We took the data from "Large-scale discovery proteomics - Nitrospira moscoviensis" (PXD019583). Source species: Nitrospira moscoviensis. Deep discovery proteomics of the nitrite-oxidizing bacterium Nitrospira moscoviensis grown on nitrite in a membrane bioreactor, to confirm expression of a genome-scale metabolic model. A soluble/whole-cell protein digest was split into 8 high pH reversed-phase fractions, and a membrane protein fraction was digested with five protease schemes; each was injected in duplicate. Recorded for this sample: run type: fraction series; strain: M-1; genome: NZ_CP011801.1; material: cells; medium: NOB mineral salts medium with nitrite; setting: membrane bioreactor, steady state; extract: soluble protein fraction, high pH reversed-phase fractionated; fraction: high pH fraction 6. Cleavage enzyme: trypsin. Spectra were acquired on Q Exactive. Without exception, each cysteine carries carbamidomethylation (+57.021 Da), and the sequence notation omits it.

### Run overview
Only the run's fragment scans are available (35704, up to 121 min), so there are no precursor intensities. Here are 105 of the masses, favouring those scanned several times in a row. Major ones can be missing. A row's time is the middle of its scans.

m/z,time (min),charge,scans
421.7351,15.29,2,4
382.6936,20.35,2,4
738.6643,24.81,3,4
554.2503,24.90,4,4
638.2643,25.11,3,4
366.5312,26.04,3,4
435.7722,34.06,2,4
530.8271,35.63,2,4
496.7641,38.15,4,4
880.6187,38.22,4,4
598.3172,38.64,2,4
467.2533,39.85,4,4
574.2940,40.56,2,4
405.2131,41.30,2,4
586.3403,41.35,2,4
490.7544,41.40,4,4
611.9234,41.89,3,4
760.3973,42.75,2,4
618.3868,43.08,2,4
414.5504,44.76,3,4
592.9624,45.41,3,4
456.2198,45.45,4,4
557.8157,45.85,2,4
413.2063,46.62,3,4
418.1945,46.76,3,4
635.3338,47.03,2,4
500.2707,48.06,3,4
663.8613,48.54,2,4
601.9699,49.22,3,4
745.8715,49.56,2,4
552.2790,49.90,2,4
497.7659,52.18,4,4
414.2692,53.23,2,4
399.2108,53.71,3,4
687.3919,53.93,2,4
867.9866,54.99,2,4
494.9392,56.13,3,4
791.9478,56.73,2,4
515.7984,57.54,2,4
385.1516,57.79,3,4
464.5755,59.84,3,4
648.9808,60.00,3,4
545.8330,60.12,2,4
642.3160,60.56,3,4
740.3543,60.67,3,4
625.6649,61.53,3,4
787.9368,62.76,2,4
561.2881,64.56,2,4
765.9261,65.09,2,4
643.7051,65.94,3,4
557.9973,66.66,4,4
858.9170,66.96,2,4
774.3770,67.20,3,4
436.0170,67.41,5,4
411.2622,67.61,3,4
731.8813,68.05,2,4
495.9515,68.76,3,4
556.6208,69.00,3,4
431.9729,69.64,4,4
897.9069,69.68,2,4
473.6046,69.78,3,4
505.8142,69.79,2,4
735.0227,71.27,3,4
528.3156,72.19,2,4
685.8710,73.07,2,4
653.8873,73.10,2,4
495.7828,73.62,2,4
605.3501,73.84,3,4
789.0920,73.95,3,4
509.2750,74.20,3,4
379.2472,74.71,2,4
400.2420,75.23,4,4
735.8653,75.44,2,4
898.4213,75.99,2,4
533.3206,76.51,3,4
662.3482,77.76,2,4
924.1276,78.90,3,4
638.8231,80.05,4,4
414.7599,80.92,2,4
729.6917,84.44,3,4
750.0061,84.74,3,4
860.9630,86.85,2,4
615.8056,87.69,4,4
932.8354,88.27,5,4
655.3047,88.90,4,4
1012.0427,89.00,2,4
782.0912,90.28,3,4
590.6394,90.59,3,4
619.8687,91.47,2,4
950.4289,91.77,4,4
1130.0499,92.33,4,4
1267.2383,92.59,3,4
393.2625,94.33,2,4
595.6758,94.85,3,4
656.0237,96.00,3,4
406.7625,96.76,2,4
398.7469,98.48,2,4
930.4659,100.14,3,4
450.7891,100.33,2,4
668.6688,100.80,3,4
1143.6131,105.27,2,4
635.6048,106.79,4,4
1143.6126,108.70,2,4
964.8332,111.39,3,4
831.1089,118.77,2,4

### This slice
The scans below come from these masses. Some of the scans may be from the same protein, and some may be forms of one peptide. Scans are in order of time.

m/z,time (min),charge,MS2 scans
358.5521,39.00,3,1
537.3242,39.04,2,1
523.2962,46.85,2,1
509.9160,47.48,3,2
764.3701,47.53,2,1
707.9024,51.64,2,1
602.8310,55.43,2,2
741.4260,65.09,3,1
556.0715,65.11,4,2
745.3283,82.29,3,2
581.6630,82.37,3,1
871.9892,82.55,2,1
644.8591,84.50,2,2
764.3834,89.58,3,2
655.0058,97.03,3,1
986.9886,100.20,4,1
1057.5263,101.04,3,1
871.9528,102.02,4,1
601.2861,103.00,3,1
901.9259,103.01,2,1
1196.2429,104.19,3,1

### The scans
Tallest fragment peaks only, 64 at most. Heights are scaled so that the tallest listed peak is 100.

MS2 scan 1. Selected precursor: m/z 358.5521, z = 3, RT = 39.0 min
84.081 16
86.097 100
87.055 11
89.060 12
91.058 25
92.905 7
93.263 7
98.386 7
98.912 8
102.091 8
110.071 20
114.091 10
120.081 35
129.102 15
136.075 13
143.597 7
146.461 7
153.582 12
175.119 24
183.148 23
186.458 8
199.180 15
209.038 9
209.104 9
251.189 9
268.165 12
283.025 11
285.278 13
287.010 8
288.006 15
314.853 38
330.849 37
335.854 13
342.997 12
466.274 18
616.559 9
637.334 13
Proposed sequence: ILPLGNPPPR
Conf.: strong
From: Putative Small-conductance mechanosensitive channel MscS (NITMOv2_2519, A0A0K2GEC1)
Matched peaks: 86.097 imm L/I, 175.119 y1, 466.274 y4, 199.180 a2, 637.334 y6, 268.165 internal PLG, 87.055 imm N

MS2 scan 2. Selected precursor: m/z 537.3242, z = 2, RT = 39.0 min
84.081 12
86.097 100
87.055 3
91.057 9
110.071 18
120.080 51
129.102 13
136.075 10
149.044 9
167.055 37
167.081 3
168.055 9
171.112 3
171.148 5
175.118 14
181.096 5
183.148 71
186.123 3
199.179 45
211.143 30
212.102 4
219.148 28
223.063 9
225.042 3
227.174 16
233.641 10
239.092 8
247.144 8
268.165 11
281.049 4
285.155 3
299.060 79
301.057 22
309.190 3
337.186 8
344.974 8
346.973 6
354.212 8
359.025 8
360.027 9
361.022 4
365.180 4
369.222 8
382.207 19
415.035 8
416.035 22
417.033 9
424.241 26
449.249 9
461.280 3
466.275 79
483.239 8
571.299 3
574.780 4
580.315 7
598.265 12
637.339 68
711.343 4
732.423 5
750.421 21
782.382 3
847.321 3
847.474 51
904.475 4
The same neutral mass as scan 1, in a different charge state and at about the same time. Recurring here: scan 1's y1, y4 and y6.
Proposed sequence: ILPLGNPPPR
Conf.: very strong
From: Putative Small-conductance mechanosensitive channel MscS (NITMOv2_2519, A0A0K2GEC1)
Matched peaks: 86.097 imm L/I, 466.275 y4, 183.148 internal LP-CO, 637.339 y6, 847.474 y8, 199.179 a2, 211.143 internal LP, 424.241 y8++, 750.421 y7, 382.207 internal PLGN, 227.174 b2, 175.118 y1, 268.165 internal PLG, 449.249 y4-NH3, 369.222 y3, 580.315 y5, 212.102 internal NP, 285.155 internal LGN, 171.112 internal LG, 87.055 imm N

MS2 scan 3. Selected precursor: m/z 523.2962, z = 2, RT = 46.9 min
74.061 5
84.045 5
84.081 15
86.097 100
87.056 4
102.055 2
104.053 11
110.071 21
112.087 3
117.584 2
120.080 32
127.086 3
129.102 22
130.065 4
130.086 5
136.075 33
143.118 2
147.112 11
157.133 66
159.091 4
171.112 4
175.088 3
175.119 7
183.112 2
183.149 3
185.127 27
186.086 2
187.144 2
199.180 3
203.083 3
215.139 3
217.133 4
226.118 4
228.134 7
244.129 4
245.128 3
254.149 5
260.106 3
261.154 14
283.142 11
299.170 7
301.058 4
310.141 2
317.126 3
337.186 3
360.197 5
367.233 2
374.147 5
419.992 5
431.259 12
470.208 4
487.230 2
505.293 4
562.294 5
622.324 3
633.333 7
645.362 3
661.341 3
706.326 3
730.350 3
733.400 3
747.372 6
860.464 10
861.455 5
Proposed sequence: AILNAMGINK selected as M+1
Conf.: very strong
From: Sulfide-quinone reductase (sqr, A0A0K2GHC5)
Matched peaks: 86.097 imm L/I, 157.133 a2, 185.127 b2, 129.102 y1-H2O, 84.081 imm K-NH3, 261.154 y2, 431.259 y4, 104.053 imm M, 147.112 y1, 860.464 y8, 633.333 y6, 228.134 internal LN, 299.170 internal LNA, 747.372 y7, 374.147 internal NAMG, 562.294 y5, 130.086 y1-NH3, 87.056 imm N, 244.129 y2-NH3, 171.112 internal GI, 260.106 internal AMG, 175.088 internal AM-CO, 317.126 internal NAM, 203.083 internal AM, 730.350 y7-NH3, 186.086 internal NA, 143.118 internal GI-CO

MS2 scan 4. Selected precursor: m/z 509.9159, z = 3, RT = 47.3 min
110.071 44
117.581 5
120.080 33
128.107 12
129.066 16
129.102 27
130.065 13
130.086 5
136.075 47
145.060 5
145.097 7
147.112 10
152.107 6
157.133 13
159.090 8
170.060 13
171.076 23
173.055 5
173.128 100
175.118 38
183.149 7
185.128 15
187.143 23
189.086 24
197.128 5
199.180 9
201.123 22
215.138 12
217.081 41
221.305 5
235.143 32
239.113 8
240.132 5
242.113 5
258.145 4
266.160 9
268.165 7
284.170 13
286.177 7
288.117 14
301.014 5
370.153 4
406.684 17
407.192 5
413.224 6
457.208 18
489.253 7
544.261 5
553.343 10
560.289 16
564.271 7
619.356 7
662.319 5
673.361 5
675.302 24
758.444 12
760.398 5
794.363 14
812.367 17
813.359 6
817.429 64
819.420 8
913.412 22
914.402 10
Proposed sequence: TDALTITHMMTHR
Conf.: very strong
From: CBS domain-containing protein (NITMOv2_3858, A0A0K2GH08)
Matched peaks: 110.071 imm H, 217.081 b2, 175.118 y1, 675.302 y5, 189.086 a2, 913.412 y7, 457.208 y7++, 812.367 y6, 406.684 y6++, 288.117 b3, 286.177 internal ALT, 268.165 internal ALT-H2O, 564.271 y9++, 413.224 y3, 544.261 y4, 370.153 internal THM
Probably co-isolated: TVGSLAGWAR [z=2] - 201.123 b2, 258.145 b3, 489.253 y4, 560.289 y5, 817.429 y8

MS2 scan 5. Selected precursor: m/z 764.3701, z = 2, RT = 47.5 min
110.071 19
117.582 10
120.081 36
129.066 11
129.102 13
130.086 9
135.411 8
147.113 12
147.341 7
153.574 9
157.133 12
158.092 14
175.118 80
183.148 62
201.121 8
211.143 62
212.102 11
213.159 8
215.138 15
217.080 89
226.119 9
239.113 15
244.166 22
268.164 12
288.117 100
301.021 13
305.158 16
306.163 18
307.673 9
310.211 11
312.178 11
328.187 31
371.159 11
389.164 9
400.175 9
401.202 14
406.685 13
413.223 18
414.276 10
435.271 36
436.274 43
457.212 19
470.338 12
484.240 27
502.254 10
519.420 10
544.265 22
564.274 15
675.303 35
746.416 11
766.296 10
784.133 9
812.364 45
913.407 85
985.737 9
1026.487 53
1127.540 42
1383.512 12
Same neutral mass as scan 4, at another charge and at about the same time. Shared peaks include scan 4's y3, y4, y5, y6, y6++, y7, y7++ and y9++.
Proposed sequence: TDALTITHMMTHR
Conf.: very strong
From: CBS domain-containing protein (NITMOv2_3858, A0A0K2GH08)
Matched peaks: 288.117 b3, 217.080 b2, 913.407 y7, 175.118 y1, 1026.487 y8, 812.364 y6, 1127.540 y9, 675.303 y5, 484.240 b5-H2O, 544.265 y4, 110.071 imm H, 457.212 y7++, 413.223 y3, 564.274 y9++, 239.113 internal TH, 215.138 internal LT, 158.092 y1-NH3, 401.202 b4, 406.685 y6++, 312.178 y2, 502.254 b5

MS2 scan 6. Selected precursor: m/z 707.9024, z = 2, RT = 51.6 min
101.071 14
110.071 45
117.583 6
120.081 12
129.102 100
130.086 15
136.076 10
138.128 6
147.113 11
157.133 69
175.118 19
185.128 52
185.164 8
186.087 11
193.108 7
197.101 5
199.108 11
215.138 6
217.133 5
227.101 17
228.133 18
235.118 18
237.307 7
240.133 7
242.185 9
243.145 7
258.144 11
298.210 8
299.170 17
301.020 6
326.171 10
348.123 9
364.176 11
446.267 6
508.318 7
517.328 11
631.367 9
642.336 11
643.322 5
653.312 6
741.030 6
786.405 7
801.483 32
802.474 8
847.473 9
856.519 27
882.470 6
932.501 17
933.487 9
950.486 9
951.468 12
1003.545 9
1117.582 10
Proposed sequence: AILNAMGINKLEK
Conf.: very strong
From: Sulfide-quinone reductase (sqr, A0A0K2GHC5)
Matched peaks: 129.102 y1-H2O, 157.133 a2, 185.128 b2, 801.483 y7, 299.170 internal LNA, 932.501 y8, 130.086 y1-NH3, 258.144 y2-H2O, 147.113 y1, 517.328 y4, 1117.582 y10, 631.367 y5, 1003.545 y9, 298.210 b3

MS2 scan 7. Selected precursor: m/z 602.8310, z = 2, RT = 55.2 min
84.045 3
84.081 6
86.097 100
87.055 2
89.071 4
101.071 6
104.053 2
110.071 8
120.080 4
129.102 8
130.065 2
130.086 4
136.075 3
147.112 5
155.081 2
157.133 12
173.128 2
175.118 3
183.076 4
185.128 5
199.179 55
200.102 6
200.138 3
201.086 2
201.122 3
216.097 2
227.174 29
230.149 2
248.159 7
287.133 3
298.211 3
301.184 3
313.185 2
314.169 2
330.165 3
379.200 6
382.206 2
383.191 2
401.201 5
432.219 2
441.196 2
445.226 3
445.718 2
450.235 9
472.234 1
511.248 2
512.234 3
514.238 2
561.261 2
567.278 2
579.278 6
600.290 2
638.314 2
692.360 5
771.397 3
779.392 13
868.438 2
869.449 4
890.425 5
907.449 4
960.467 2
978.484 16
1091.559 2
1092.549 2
Proposed sequence: ILAQSLEAMTK
Conf.: very strong
From: Pup deamidase/depupylase (dop, A0A0K2GGI6)
Matched peaks: 86.097 imm L/I, 199.179 a2, 227.174 b2, 978.484 y9, 779.392 y7, 157.133 internal LA-CO, 450.235 y4, 129.102 y1-H2O, 248.159 y2, 101.071 imm Q, 379.200 y3, 579.278 y5, 200.102 internal AQ, 84.081 imm K-NH3, 890.425 y8-NH3, 147.112 y1, 401.201 internal SLEA, 185.128 internal LA, 692.360 y6, 183.076 internal EA-H2O, 907.449 y8, 130.086 y1-NH3, 298.211 b3, 84.045 imm E-H2O, 445.226 y8-H2O++, 287.133 internal AQS, 330.165 internal SLE, 201.122 internal SL, 314.169 internal LEA, 173.128 internal SL-CO, 561.261 y5-H2O, 445.718 y8-NH3++, 313.185 internal LAQ, 104.053 imm M, 230.149 y2-H2O, 201.086 internal EA, 216.097 internal QS

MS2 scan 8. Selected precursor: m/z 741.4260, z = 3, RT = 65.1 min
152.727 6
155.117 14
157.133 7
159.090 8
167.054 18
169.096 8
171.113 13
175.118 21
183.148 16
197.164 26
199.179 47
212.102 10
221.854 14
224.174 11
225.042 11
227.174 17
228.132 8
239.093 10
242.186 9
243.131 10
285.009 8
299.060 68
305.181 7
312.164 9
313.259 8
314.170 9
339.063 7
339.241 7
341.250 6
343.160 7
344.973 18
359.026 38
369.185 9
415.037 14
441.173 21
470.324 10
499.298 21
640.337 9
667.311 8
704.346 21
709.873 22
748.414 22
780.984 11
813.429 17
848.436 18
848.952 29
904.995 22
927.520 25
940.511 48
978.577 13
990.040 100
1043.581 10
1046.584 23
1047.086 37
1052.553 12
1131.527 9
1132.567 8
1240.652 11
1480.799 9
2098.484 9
Proposed sequence: KIVALAEVRPTDSVLEIGPGR selected as M+2
Conf.: strong
From: Ribosomal RNA small subunit methyltransferase A (rsmA, A0A0K2G7J8)
Matched peaks: 990.040 y19++, 940.511 y18++, 1047.086 y20++ isotope, 927.520 y9, 1046.584 y20++, 748.414 y14++, 904.995 y17++, 175.118 y1, 499.298 y5, 848.436 y16++, 1240.652 y12, 224.174 b2-H2O, 212.102 internal GPG, 312.164 y3-NH3, 314.170 internal LAE, 369.185 y4-NH3, 242.186 b2, 313.259 a3, 341.250 b3

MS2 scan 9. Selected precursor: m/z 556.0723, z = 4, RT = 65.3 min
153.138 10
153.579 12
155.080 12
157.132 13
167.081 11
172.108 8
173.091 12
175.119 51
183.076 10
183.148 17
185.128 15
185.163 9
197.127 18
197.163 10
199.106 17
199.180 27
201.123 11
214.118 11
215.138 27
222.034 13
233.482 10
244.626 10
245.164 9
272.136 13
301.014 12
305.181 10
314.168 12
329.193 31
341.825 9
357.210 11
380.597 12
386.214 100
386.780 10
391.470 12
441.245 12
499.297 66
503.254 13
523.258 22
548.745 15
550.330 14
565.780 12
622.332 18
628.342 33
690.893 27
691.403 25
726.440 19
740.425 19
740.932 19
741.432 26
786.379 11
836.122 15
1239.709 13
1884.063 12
Proposed sequence: KIVALAEVRPTDSVLEIGPGR selected as M+1
Conf.: strong
From: Ribosomal RNA small subunit methyltransferase A (rsmA, A0A0K2G7J8)
Matched peaks: 386.214 y4, 499.297 y5, 175.119 y1, 628.342 y6, 329.193 y3, 690.893 b13++, 741.432 y7, 740.932 b14++ isotope, 740.425 b14++

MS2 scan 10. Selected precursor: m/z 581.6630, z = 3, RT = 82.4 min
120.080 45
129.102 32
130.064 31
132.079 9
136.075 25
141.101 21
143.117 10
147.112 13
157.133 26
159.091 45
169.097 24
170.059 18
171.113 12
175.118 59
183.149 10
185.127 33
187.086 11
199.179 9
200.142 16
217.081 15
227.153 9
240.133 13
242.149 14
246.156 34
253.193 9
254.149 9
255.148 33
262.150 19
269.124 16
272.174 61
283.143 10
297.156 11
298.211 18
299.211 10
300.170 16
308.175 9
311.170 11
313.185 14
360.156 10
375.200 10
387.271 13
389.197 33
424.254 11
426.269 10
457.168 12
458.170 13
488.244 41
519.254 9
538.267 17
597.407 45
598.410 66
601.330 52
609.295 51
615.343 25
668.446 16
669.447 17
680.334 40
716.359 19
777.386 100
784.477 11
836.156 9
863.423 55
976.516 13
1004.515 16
Proposed sequence: IAIIGASIGGLPAAYEAR
Conf.: very strong
From: Sulfide-quinone reductase (sqr, A0A0K2GHC5)
Matched peaks: 777.386 y7, 175.118 y1, 609.295 y5, 680.334 y6, 246.156 y2, 389.197 y7++, 185.127 b2, 157.133 a2, 136.075 imm Y, 298.211 b3, 538.267 y4, 1004.515 y10, 242.149 internal IGA, 240.133 internal PAA, 375.200 y3
Probably co-isolated: WLFDIPESR [z=2] - 262.150 y2, 300.170 b2, 488.244 y4, 601.330 y5, 716.359 y6, 863.423 y7

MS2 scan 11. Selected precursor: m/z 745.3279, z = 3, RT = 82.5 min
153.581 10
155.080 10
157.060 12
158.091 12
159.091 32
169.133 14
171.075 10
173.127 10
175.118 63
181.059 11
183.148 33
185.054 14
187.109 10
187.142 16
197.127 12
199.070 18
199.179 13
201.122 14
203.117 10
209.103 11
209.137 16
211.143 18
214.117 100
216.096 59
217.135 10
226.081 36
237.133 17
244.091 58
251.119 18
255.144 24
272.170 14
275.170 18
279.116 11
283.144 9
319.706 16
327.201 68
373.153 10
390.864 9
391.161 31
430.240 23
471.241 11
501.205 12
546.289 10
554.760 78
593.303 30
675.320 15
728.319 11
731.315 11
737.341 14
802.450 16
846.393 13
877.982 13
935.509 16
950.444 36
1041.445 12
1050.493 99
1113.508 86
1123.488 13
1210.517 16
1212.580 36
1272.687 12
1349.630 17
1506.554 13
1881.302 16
Proposed sequence: NEFMEYAHVYGNWYGTPR
Conf.: very strong
From: Guanylate kinase (gmk, A0A0K2GC13)
Matched peaks: 1113.508 y9, 175.118 y1, 216.096 a2, 244.091 b2, 950.444 y8, 1212.580 y10, 226.081 b2-H2O, 159.091 imm W, 391.161 b3, 593.303 y5, 255.144 y2-NH3, 430.240 y4, 1349.630 y11, 675.320 y11++, 272.170 y2, 501.205 internal EYAH, 158.091 y1-NH3, 373.153 b3-H2O

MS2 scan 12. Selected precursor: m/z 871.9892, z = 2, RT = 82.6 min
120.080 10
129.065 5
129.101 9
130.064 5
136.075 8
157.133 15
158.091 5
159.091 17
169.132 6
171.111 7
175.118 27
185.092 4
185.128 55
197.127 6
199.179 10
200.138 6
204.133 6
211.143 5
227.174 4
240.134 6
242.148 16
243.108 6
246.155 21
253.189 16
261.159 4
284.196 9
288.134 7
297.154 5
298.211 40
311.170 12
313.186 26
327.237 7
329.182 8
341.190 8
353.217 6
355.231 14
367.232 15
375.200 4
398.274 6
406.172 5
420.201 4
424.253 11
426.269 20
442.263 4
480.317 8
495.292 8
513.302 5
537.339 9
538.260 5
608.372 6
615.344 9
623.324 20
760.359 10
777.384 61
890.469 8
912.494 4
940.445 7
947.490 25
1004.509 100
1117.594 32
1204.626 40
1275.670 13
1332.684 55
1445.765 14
Same neutral mass as scan 10, at another charge and at about the same time. Shared peaks include that scan's b2, b3, y1, y2, y3, y4, y7 and y10.
Proposed sequence: IAIIGASIGGLPAAYEAR
Conf.: very strong
From: Sulfide-quinone reductase (sqr, A0A0K2GHC5)
Matched peaks: 1004.509 y10, 777.384 y7, 185.128 b2, 1332.684 y14, 1204.626 y12, 298.211 b3, 1117.594 y11, 175.118 y1, 947.490 y9, 246.155 y2, 242.148 internal IGA, 157.133 a2, 355.231 internal AIIG, 1445.765 y15, 1275.670 y13, 199.179 internal II-CO, 760.359 y7-NH3, 284.196 internal IIG, 136.075 imm Y, 329.182 internal IGAS, 890.469 y8, 171.111 internal IG, 608.372 b7-H2O, 353.217 internal LPAA, 240.134 internal PAA, 158.091 y1-NH3, 211.143 internal LP, 538.260 y4, 129.065 internal GA, 227.174 internal II, 375.200 y3

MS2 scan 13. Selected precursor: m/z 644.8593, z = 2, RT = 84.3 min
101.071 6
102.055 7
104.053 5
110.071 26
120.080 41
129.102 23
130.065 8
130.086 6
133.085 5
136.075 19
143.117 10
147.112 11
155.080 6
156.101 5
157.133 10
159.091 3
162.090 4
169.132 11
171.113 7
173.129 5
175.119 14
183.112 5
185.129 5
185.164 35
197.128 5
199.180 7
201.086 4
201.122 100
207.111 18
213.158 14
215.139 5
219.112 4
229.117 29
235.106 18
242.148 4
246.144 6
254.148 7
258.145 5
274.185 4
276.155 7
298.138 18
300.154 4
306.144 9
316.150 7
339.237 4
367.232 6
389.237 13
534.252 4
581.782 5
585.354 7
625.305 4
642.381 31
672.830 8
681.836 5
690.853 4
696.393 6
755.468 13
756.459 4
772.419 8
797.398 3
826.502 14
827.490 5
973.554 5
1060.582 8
Proposed sequence: DISFALGPVLEK
Conf.: very strong
From: Sulfide-quinone reductase (sqr, A0A0K2GHC5)
Matched peaks: 201.122 a2, 120.080 imm F, 185.164 internal VL-CO, 642.381 y6, 229.117 b2, 129.102 y1-H2O, 235.106 internal SF, 298.138 b3-H2O, 207.111 internal SF-CO, 213.158 internal VL, 826.502 y8, 755.468 y7, 389.237 y3, 169.132 internal PV-CO, 147.112 y1, 143.117 internal LG-CO, 157.133 internal AL-CO, 306.144 internal SFA, 1060.582 y10, 171.113 internal LG, 585.354 y5, 276.155 y2, 316.150 b3, 254.148 internal GPV, 102.055 imm E, 130.086 y1-NH3, 367.232 internal LGPV, 155.080 internal GP, 185.129 internal AL, 197.128 internal PV, 258.145 y2-H2O, 973.554 y9, 534.252 b5, 242.148 internal ALG, 219.112 internal FA

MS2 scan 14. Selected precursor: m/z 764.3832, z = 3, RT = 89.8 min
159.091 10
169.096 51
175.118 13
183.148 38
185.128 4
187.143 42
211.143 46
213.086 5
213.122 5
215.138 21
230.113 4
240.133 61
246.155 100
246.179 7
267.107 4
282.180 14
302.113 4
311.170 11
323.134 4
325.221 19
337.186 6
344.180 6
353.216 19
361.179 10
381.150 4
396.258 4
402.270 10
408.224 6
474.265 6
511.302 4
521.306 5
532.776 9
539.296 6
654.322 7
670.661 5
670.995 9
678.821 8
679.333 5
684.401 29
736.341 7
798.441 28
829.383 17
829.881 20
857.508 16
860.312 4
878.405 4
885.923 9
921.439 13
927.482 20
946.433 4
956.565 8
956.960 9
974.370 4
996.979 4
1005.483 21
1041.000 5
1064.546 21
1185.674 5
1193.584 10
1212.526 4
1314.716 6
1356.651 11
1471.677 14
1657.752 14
Proposed sequence: LPAPAAIWDYEHENPLLDAR
Conf.: very strong
From: Pup deamidase/depupylase (dop, A0A0K2GGI6)
Matched peaks: 246.155 y2, 240.133 internal APA, 169.096 internal PA, 211.143 b2, 183.148 a2, 684.401 y6, 798.441 y7, 1005.483 y17++, 1064.546 y9, 927.482 y8, 829.881 y13++ isotope, 353.216 internal PAAI, 829.383 y13++, 282.180 b3, 1471.677 y12, 1657.752 y13, 921.439 y15++, 175.118 y1, 1356.651 y11, 311.170 internal APAA, 159.091 imm W, 1193.584 y10, 361.179 y3, 885.923 y14++, 532.776 y9++, 956.960 y16++, 670.995 y17+++ isotope, 678.821 y11++, 654.322 internal PAAIWD, 736.341 y12++, 539.296 internal PAAIW, 337.186 internal PAPA, 408.224 internal PAPAA, 474.265 y4, 1041.000 y18++, 521.306 b6, 670.661 y17+++, 302.113 internal WD, 381.150 internal HEN, 267.107 internal EH, 185.128 internal AI, 996.979 y17-NH3++

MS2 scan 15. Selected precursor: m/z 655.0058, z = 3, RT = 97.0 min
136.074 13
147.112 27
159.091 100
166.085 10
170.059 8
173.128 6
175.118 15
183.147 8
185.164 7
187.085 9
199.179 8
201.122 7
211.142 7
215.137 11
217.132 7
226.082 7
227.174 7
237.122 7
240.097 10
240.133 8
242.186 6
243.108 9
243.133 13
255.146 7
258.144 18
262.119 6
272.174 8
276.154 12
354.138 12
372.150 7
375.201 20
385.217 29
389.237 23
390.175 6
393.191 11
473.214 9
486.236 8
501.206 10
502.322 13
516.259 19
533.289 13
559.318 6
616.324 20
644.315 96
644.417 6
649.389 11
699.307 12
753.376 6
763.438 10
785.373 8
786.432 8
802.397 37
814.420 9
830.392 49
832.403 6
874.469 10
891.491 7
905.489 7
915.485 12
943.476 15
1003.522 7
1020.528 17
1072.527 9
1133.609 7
Proposed sequence: RLDMQWLEQNFILEK
Conf.: very strong
From: Guanylate kinase (gmk, A0A0K2GC13)
Matched peaks: 159.091 imm W, 644.315 b5, 830.392 b6, 802.397 a6, 385.217 b3, 147.112 y1, 389.237 y3, 375.201 internal NFI, 616.324 a5, 516.259 b4, 258.144 y2-H2O, 1020.528 y8, 943.476 b7, 502.322 y4, 243.133 internal LE, 915.485 a7, 276.154 y2, 354.138 internal EQN-H2O, 649.389 y5, 215.137 internal LE-CO, 874.469 y7-NH3, 763.438 y6, 1072.527 b8, 243.108 internal QN, 199.179 internal IL-CO, 1133.609 y9, 372.150 internal EQN, 227.174 internal IL, 891.491 y7, 262.119 internal NF, 390.175 internal QNF

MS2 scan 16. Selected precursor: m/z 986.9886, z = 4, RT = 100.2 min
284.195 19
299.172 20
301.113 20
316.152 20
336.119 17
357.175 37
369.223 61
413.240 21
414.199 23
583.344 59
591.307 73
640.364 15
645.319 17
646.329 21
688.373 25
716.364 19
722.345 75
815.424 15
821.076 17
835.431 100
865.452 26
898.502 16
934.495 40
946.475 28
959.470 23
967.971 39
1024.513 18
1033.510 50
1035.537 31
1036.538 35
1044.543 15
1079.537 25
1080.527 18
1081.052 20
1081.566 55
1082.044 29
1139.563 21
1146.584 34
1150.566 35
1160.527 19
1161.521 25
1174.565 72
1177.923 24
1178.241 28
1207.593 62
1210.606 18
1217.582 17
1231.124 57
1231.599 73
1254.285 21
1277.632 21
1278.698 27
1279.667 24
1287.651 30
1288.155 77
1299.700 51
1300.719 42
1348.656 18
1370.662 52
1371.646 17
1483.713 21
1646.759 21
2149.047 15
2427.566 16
Proposed sequence: LANDPFTGVHHVTAADREVTSELLYGDTVLMTVTDR selected as M+1
Conf.: strong
From: Putative Small-conductance mechanosensitive channel MscS (NITMOv2_2519, A0A0K2GEC1)
Matched peaks: 835.431 y7, 1288.155 b24++ isotope, 722.345 y6, 591.307 y5, 1174.565 b22++, 1207.593 y11, 1231.124 b23++, 1370.662 y12, 934.495 y8, 1150.566 y10, 1036.538 y9 isotope, 1035.537 y9, 1287.651 b24++, 414.199 b4, 1646.759 b16, 1277.632 y35+++, 299.172 b3, 301.113 internal AND, 316.152 internal DTV, 821.076 b23+++, 336.119 internal YGD

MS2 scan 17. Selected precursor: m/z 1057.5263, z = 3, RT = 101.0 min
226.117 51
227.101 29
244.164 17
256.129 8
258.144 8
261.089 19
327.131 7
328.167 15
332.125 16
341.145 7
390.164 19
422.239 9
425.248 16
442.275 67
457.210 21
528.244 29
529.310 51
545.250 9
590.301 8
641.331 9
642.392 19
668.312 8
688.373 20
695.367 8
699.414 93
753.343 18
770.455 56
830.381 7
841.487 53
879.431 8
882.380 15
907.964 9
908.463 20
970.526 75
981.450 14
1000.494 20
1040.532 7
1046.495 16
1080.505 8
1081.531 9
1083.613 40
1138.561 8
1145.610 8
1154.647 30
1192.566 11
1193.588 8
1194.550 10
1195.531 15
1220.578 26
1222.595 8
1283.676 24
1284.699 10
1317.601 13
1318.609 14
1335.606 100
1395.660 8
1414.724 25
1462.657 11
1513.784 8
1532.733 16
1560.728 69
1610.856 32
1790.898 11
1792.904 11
Proposed sequence: TLANSLRDEGYDPQPVMEAIEAAGLSPAVR
Conf.: very strong
From: Ribosomal RNA small subunit methyltransferase A (rsmA, A0A0K2G7J8)
Matched peaks: 1335.606 b12, 699.414 y7, 970.526 y10, 1560.728 b14, 442.275 y4, 770.455 y8, 841.487 y9, 529.310 y5, 226.117 internal PQ, 1083.613 y11, 1610.856 y16, 1154.647 y12, 528.244 internal PVMEA, 1220.578 b11, 1414.724 y14, 1283.676 y13, 457.210 internal PVME, 1000.494 b9, 642.392 y6, 261.089 internal ME, 425.248 y4-NH3, 332.125 internal MEA, 1532.733 a14, 328.167 internal PVM, 1318.609 b12-NH3, 1317.601 b12-H2O, 1192.566 b22-NH3++, 422.239 internal PQPV, 641.331 internal PVMEAI, 668.312 b12++, 256.129 internal SPA, 1513.784 y15, 258.144 internal GLS, 341.145 internal DPQ

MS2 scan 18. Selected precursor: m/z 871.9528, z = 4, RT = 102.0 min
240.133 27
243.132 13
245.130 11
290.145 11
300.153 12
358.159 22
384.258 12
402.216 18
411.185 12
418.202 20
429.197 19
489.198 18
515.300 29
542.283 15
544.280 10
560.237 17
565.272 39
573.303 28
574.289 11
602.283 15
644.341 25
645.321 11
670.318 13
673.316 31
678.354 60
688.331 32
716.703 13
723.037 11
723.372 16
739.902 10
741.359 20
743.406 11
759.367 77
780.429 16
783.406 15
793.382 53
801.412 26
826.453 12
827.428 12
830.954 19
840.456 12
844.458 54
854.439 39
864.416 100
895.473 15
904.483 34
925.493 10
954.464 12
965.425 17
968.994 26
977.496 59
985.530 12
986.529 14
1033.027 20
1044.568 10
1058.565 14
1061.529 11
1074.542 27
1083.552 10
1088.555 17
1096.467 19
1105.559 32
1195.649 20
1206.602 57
Proposed sequence: KILATEIMSAHPVSVTEEQTLTQIADLFQDR
Conf.: very strong
From: CBS domain-containing protein (NITMOv2_3858, A0A0K2GH08)
Matched peaks: 864.416 y7, 678.354 y5, 977.496 y8, 1206.602 y10, 793.382 y6, 565.272 y4, 904.483 b17++, 1105.559 y9, 1074.542 b20-H2O++, 968.994 b18++, 1033.027 b19++, 418.202 y3, 1195.649 b11, 830.954 b16-H2O++, 780.429 b15-H2O++, 895.473 b17-H2O++, 243.132 internal EI, 954.464 y16++, 300.153 internal IAD, 290.145 y2, 245.130 internal IM, 739.902 b14++, 1083.552 b20++, 544.280 y9-H2O++

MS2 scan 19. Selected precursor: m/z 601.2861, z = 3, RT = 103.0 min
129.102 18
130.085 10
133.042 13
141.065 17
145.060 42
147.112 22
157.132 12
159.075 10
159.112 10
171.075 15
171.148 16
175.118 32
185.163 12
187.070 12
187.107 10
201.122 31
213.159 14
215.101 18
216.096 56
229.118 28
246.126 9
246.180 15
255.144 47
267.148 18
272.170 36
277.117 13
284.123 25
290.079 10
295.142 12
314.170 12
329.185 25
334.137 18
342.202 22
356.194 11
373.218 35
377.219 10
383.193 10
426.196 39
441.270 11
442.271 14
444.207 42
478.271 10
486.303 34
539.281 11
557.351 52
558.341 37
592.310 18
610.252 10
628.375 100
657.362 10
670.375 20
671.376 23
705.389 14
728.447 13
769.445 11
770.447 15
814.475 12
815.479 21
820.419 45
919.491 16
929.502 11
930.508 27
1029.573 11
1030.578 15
Proposed sequence: ADFFECLVDLNTMVK
Conf.: very strong
From: Pup deamidase/depupylase (dop, A0A0K2GGI6)
Matched peaks: 820.419 y7, 147.112 y1, 592.310 y5, 334.137 b3, 129.102 y1-H2O, 919.491 y8, 246.180 y2, 705.389 y6, 133.042 imm C(cam), 187.070 b2, 159.075 a2, 377.219 y3, 610.252 b5, 130.085 y1-NH3, 478.271 y4

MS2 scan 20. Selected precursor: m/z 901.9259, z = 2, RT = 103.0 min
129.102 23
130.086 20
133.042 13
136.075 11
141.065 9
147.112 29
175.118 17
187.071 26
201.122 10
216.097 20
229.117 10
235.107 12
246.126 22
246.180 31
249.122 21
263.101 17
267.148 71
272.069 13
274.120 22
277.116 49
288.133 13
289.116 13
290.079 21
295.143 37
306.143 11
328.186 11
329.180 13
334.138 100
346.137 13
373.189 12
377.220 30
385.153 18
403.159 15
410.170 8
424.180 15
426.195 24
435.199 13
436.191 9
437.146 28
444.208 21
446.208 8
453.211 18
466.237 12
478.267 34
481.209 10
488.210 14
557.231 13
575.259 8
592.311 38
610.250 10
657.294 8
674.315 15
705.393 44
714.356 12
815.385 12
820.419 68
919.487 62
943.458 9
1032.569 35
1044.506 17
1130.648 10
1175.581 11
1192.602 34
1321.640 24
Proposed sequence: ADFFECLVDLNTMVK selected as M+1
Conf.: very strong
From: Pup deamidase/depupylase (dop, A0A0K2GGI6)
Matched peaks: 334.138 b3, 267.148 internal FF-CO, 820.419 y7, 919.487 y8, 277.116 internal FE, 705.393 y6, 592.311 y5, 295.143 internal FF, 1032.569 y9, 478.267 y4, 1192.602 y10, 246.180 y2, 377.220 y3, 147.112 y1, 437.146 internal FEC, 187.071 b2, 1321.640 y11, 129.102 y1-H2O, 246.126 internal CL-CO, 274.120 internal CL, 444.208 internal DLNT, 290.079 internal EC, 249.122 internal FE-CO, 130.086 y1-NH3, 216.097 internal NT, 385.153 internal ECL-H2O, 453.211 a4, 263.101 internal DF, 403.159 internal ECL, 329.180 internal LNT, 272.069 internal EC-H2O, 133.042 imm C(cam), 235.107 internal DF-CO, 373.189 internal CLV, 328.186 internal LVD, 1175.581 y10-NH3, 306.143 a3, 610.250 b5, 481.209 b4, 229.117 internal DL, 201.122 internal DL-CO, 410.170 internal DFF, 446.208 internal NTMV

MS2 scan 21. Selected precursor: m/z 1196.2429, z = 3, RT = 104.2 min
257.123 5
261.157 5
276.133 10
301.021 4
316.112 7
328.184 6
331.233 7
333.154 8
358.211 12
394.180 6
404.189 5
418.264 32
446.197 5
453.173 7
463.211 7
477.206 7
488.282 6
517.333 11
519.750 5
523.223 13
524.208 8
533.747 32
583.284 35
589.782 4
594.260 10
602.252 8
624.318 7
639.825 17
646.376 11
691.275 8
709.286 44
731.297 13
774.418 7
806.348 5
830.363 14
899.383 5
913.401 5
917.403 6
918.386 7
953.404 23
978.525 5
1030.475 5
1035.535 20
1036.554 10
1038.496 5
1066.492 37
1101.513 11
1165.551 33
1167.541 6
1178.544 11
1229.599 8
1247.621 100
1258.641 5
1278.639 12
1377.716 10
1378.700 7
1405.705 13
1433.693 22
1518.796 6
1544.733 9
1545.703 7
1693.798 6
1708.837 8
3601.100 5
Proposed sequence: GQAHEADPFIVLVDEAGQFQWPDGGFQEVSLAK selected as M+1
Conf.: very strong
From: Uncharacterized protein (NITMOv2_1924, A0A0K2GBL6)
Matched peaks: 1247.621 y12, 709.286 b7, 1066.492 b10, 583.284 b11++, 1165.551 b11, 418.264 y4, 533.747 b10++, 953.404 b9, 1433.693 y13, 1035.535 y10, 639.825 b12++, 523.223 b5, 1278.639 b12, 358.211 internal PFI, 517.333 y5, 646.376 y6, 276.133 internal QF, 1377.716 b13, 594.260 b6, 1544.733 y14-NH3, 602.252 internal PDGGFQ, 1708.837 y15, 333.154 internal GQF, 1229.599 y12-H2O, 691.275 b7-H2O, 331.233 y3, 624.318 y12++, 316.112 internal EAD, 477.206 b9++, 453.173 internal HEAD, 394.180 b4, 328.184 internal LVD, 261.157 internal FI, 978.525 y9, 1038.496 y19-H2O++, 404.189 internal QFQ, 257.123 b3, 806.348 b8

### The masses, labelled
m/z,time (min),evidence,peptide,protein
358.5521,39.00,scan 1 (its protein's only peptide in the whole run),ILPLGNPPPR,Putative Small-conductance mechanosensitive channel MscS (A0A0K2GEC1) (rests on one peptide)
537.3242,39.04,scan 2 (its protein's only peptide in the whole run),ILPLGNPPPR,Putative Small-conductance mechanosensitive channel MscS (A0A0K2GEC1) (rests on one peptide)
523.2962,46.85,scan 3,AILNAMGINK selected as M+1,sqr
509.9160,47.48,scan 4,TDALTITHMMTHR,CBS domain-containing protein (A0A0K2GH08)
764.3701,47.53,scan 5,TDALTITHMMTHR,CBS domain-containing protein (A0A0K2GH08)
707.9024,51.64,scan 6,AILNAMGINKLEK,sqr
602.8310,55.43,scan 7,ILAQSLEAMTK,dop
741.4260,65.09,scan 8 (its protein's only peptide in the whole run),KIVALAEVRPTDSVLEIGPGR selected as M+2,rsmA (rests on one peptide)
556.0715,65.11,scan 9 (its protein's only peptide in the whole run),KIVALAEVRPTDSVLEIGPGR selected as M+1,rsmA (rests on one peptide)
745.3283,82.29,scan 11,NEFMEYAHVYGNWYGTPR,gmk
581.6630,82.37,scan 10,IAIIGASIGGLPAAYEAR,sqr
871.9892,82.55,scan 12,IAIIGASIGGLPAAYEAR,sqr
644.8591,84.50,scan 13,DISFALGPVLEK,sqr
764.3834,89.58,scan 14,LPAPAAIWDYEHENPLLDAR,dop
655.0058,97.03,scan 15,RLDMQWLEQNFILEK,gmk
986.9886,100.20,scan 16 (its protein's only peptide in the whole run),LANDPFTGVHHVTAADREVTSELLYGDTVLMTVTDR selected as M+1,Putative Small-conductance mechanosensitive channel MscS (A0A0K2GEC1) (rests on one peptide)
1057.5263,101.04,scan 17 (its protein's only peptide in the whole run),TLANSLRDEGYDPQPVMEAIEAAGLSPAVR,rsmA (rests on one peptide)
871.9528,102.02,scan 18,KILATEIMSAHPVSVTEEQTLTQIADLFQDR,CBS domain-containing protein (A0A0K2GH08)
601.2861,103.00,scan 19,ADFFECLVDLNTMVK,dop
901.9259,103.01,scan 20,ADFFECLVDLNTMVK selected as M+1,dop
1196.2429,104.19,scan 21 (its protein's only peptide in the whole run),GQAHEADPFIVLVDEAGQFQWPDGGFQEVSLAK selected as M+1,Uncharacterized protein (A0A0K2GBL6) (rests on one peptide)

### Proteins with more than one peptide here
- Scans 1, 2 and 16: 2 peptides of Putative Small-conductance mechanosensitive channel MscS (NITMOv2_2519, A0A0K2GEC1). These scans cover residues 71-106 and 539-548 of its 554 residues.
- Scans 3, 6, 10, 12 and 13: 4 peptides of Sulfide-quinone reductase (sqr, A0A0K2GHC5). These scans cover residues 4-21, 57-68 and 401-413 of its 415 residues.
- Scans 4, 5 and 18: 2 peptides of CBS domain-containing protein (NITMOv2_3858, A0A0K2GH08). These scans cover residues 33-45 and 80-110 of its 144 residues.
- Scans 7, 14, 19 and 20: 3 peptides of Pup deamidase/depupylase (dop, A0A0K2GGI6). These scans cover residues 46-65, 124-134 and 209-223 of its 500 residues.
- Scans 8, 9 and 17: 2 peptides of Ribosomal RNA small subunit methyltransferase A (rsmA, A0A0K2G7J8). These scans cover residues 26-46 and 218-247 of its 265 residues.
- Scans 11 and 15: 2 peptides of Guanylate kinase (gmk, A0A0K2GC13). These scans cover residues 88-105 and 211-225 of its 238 residues.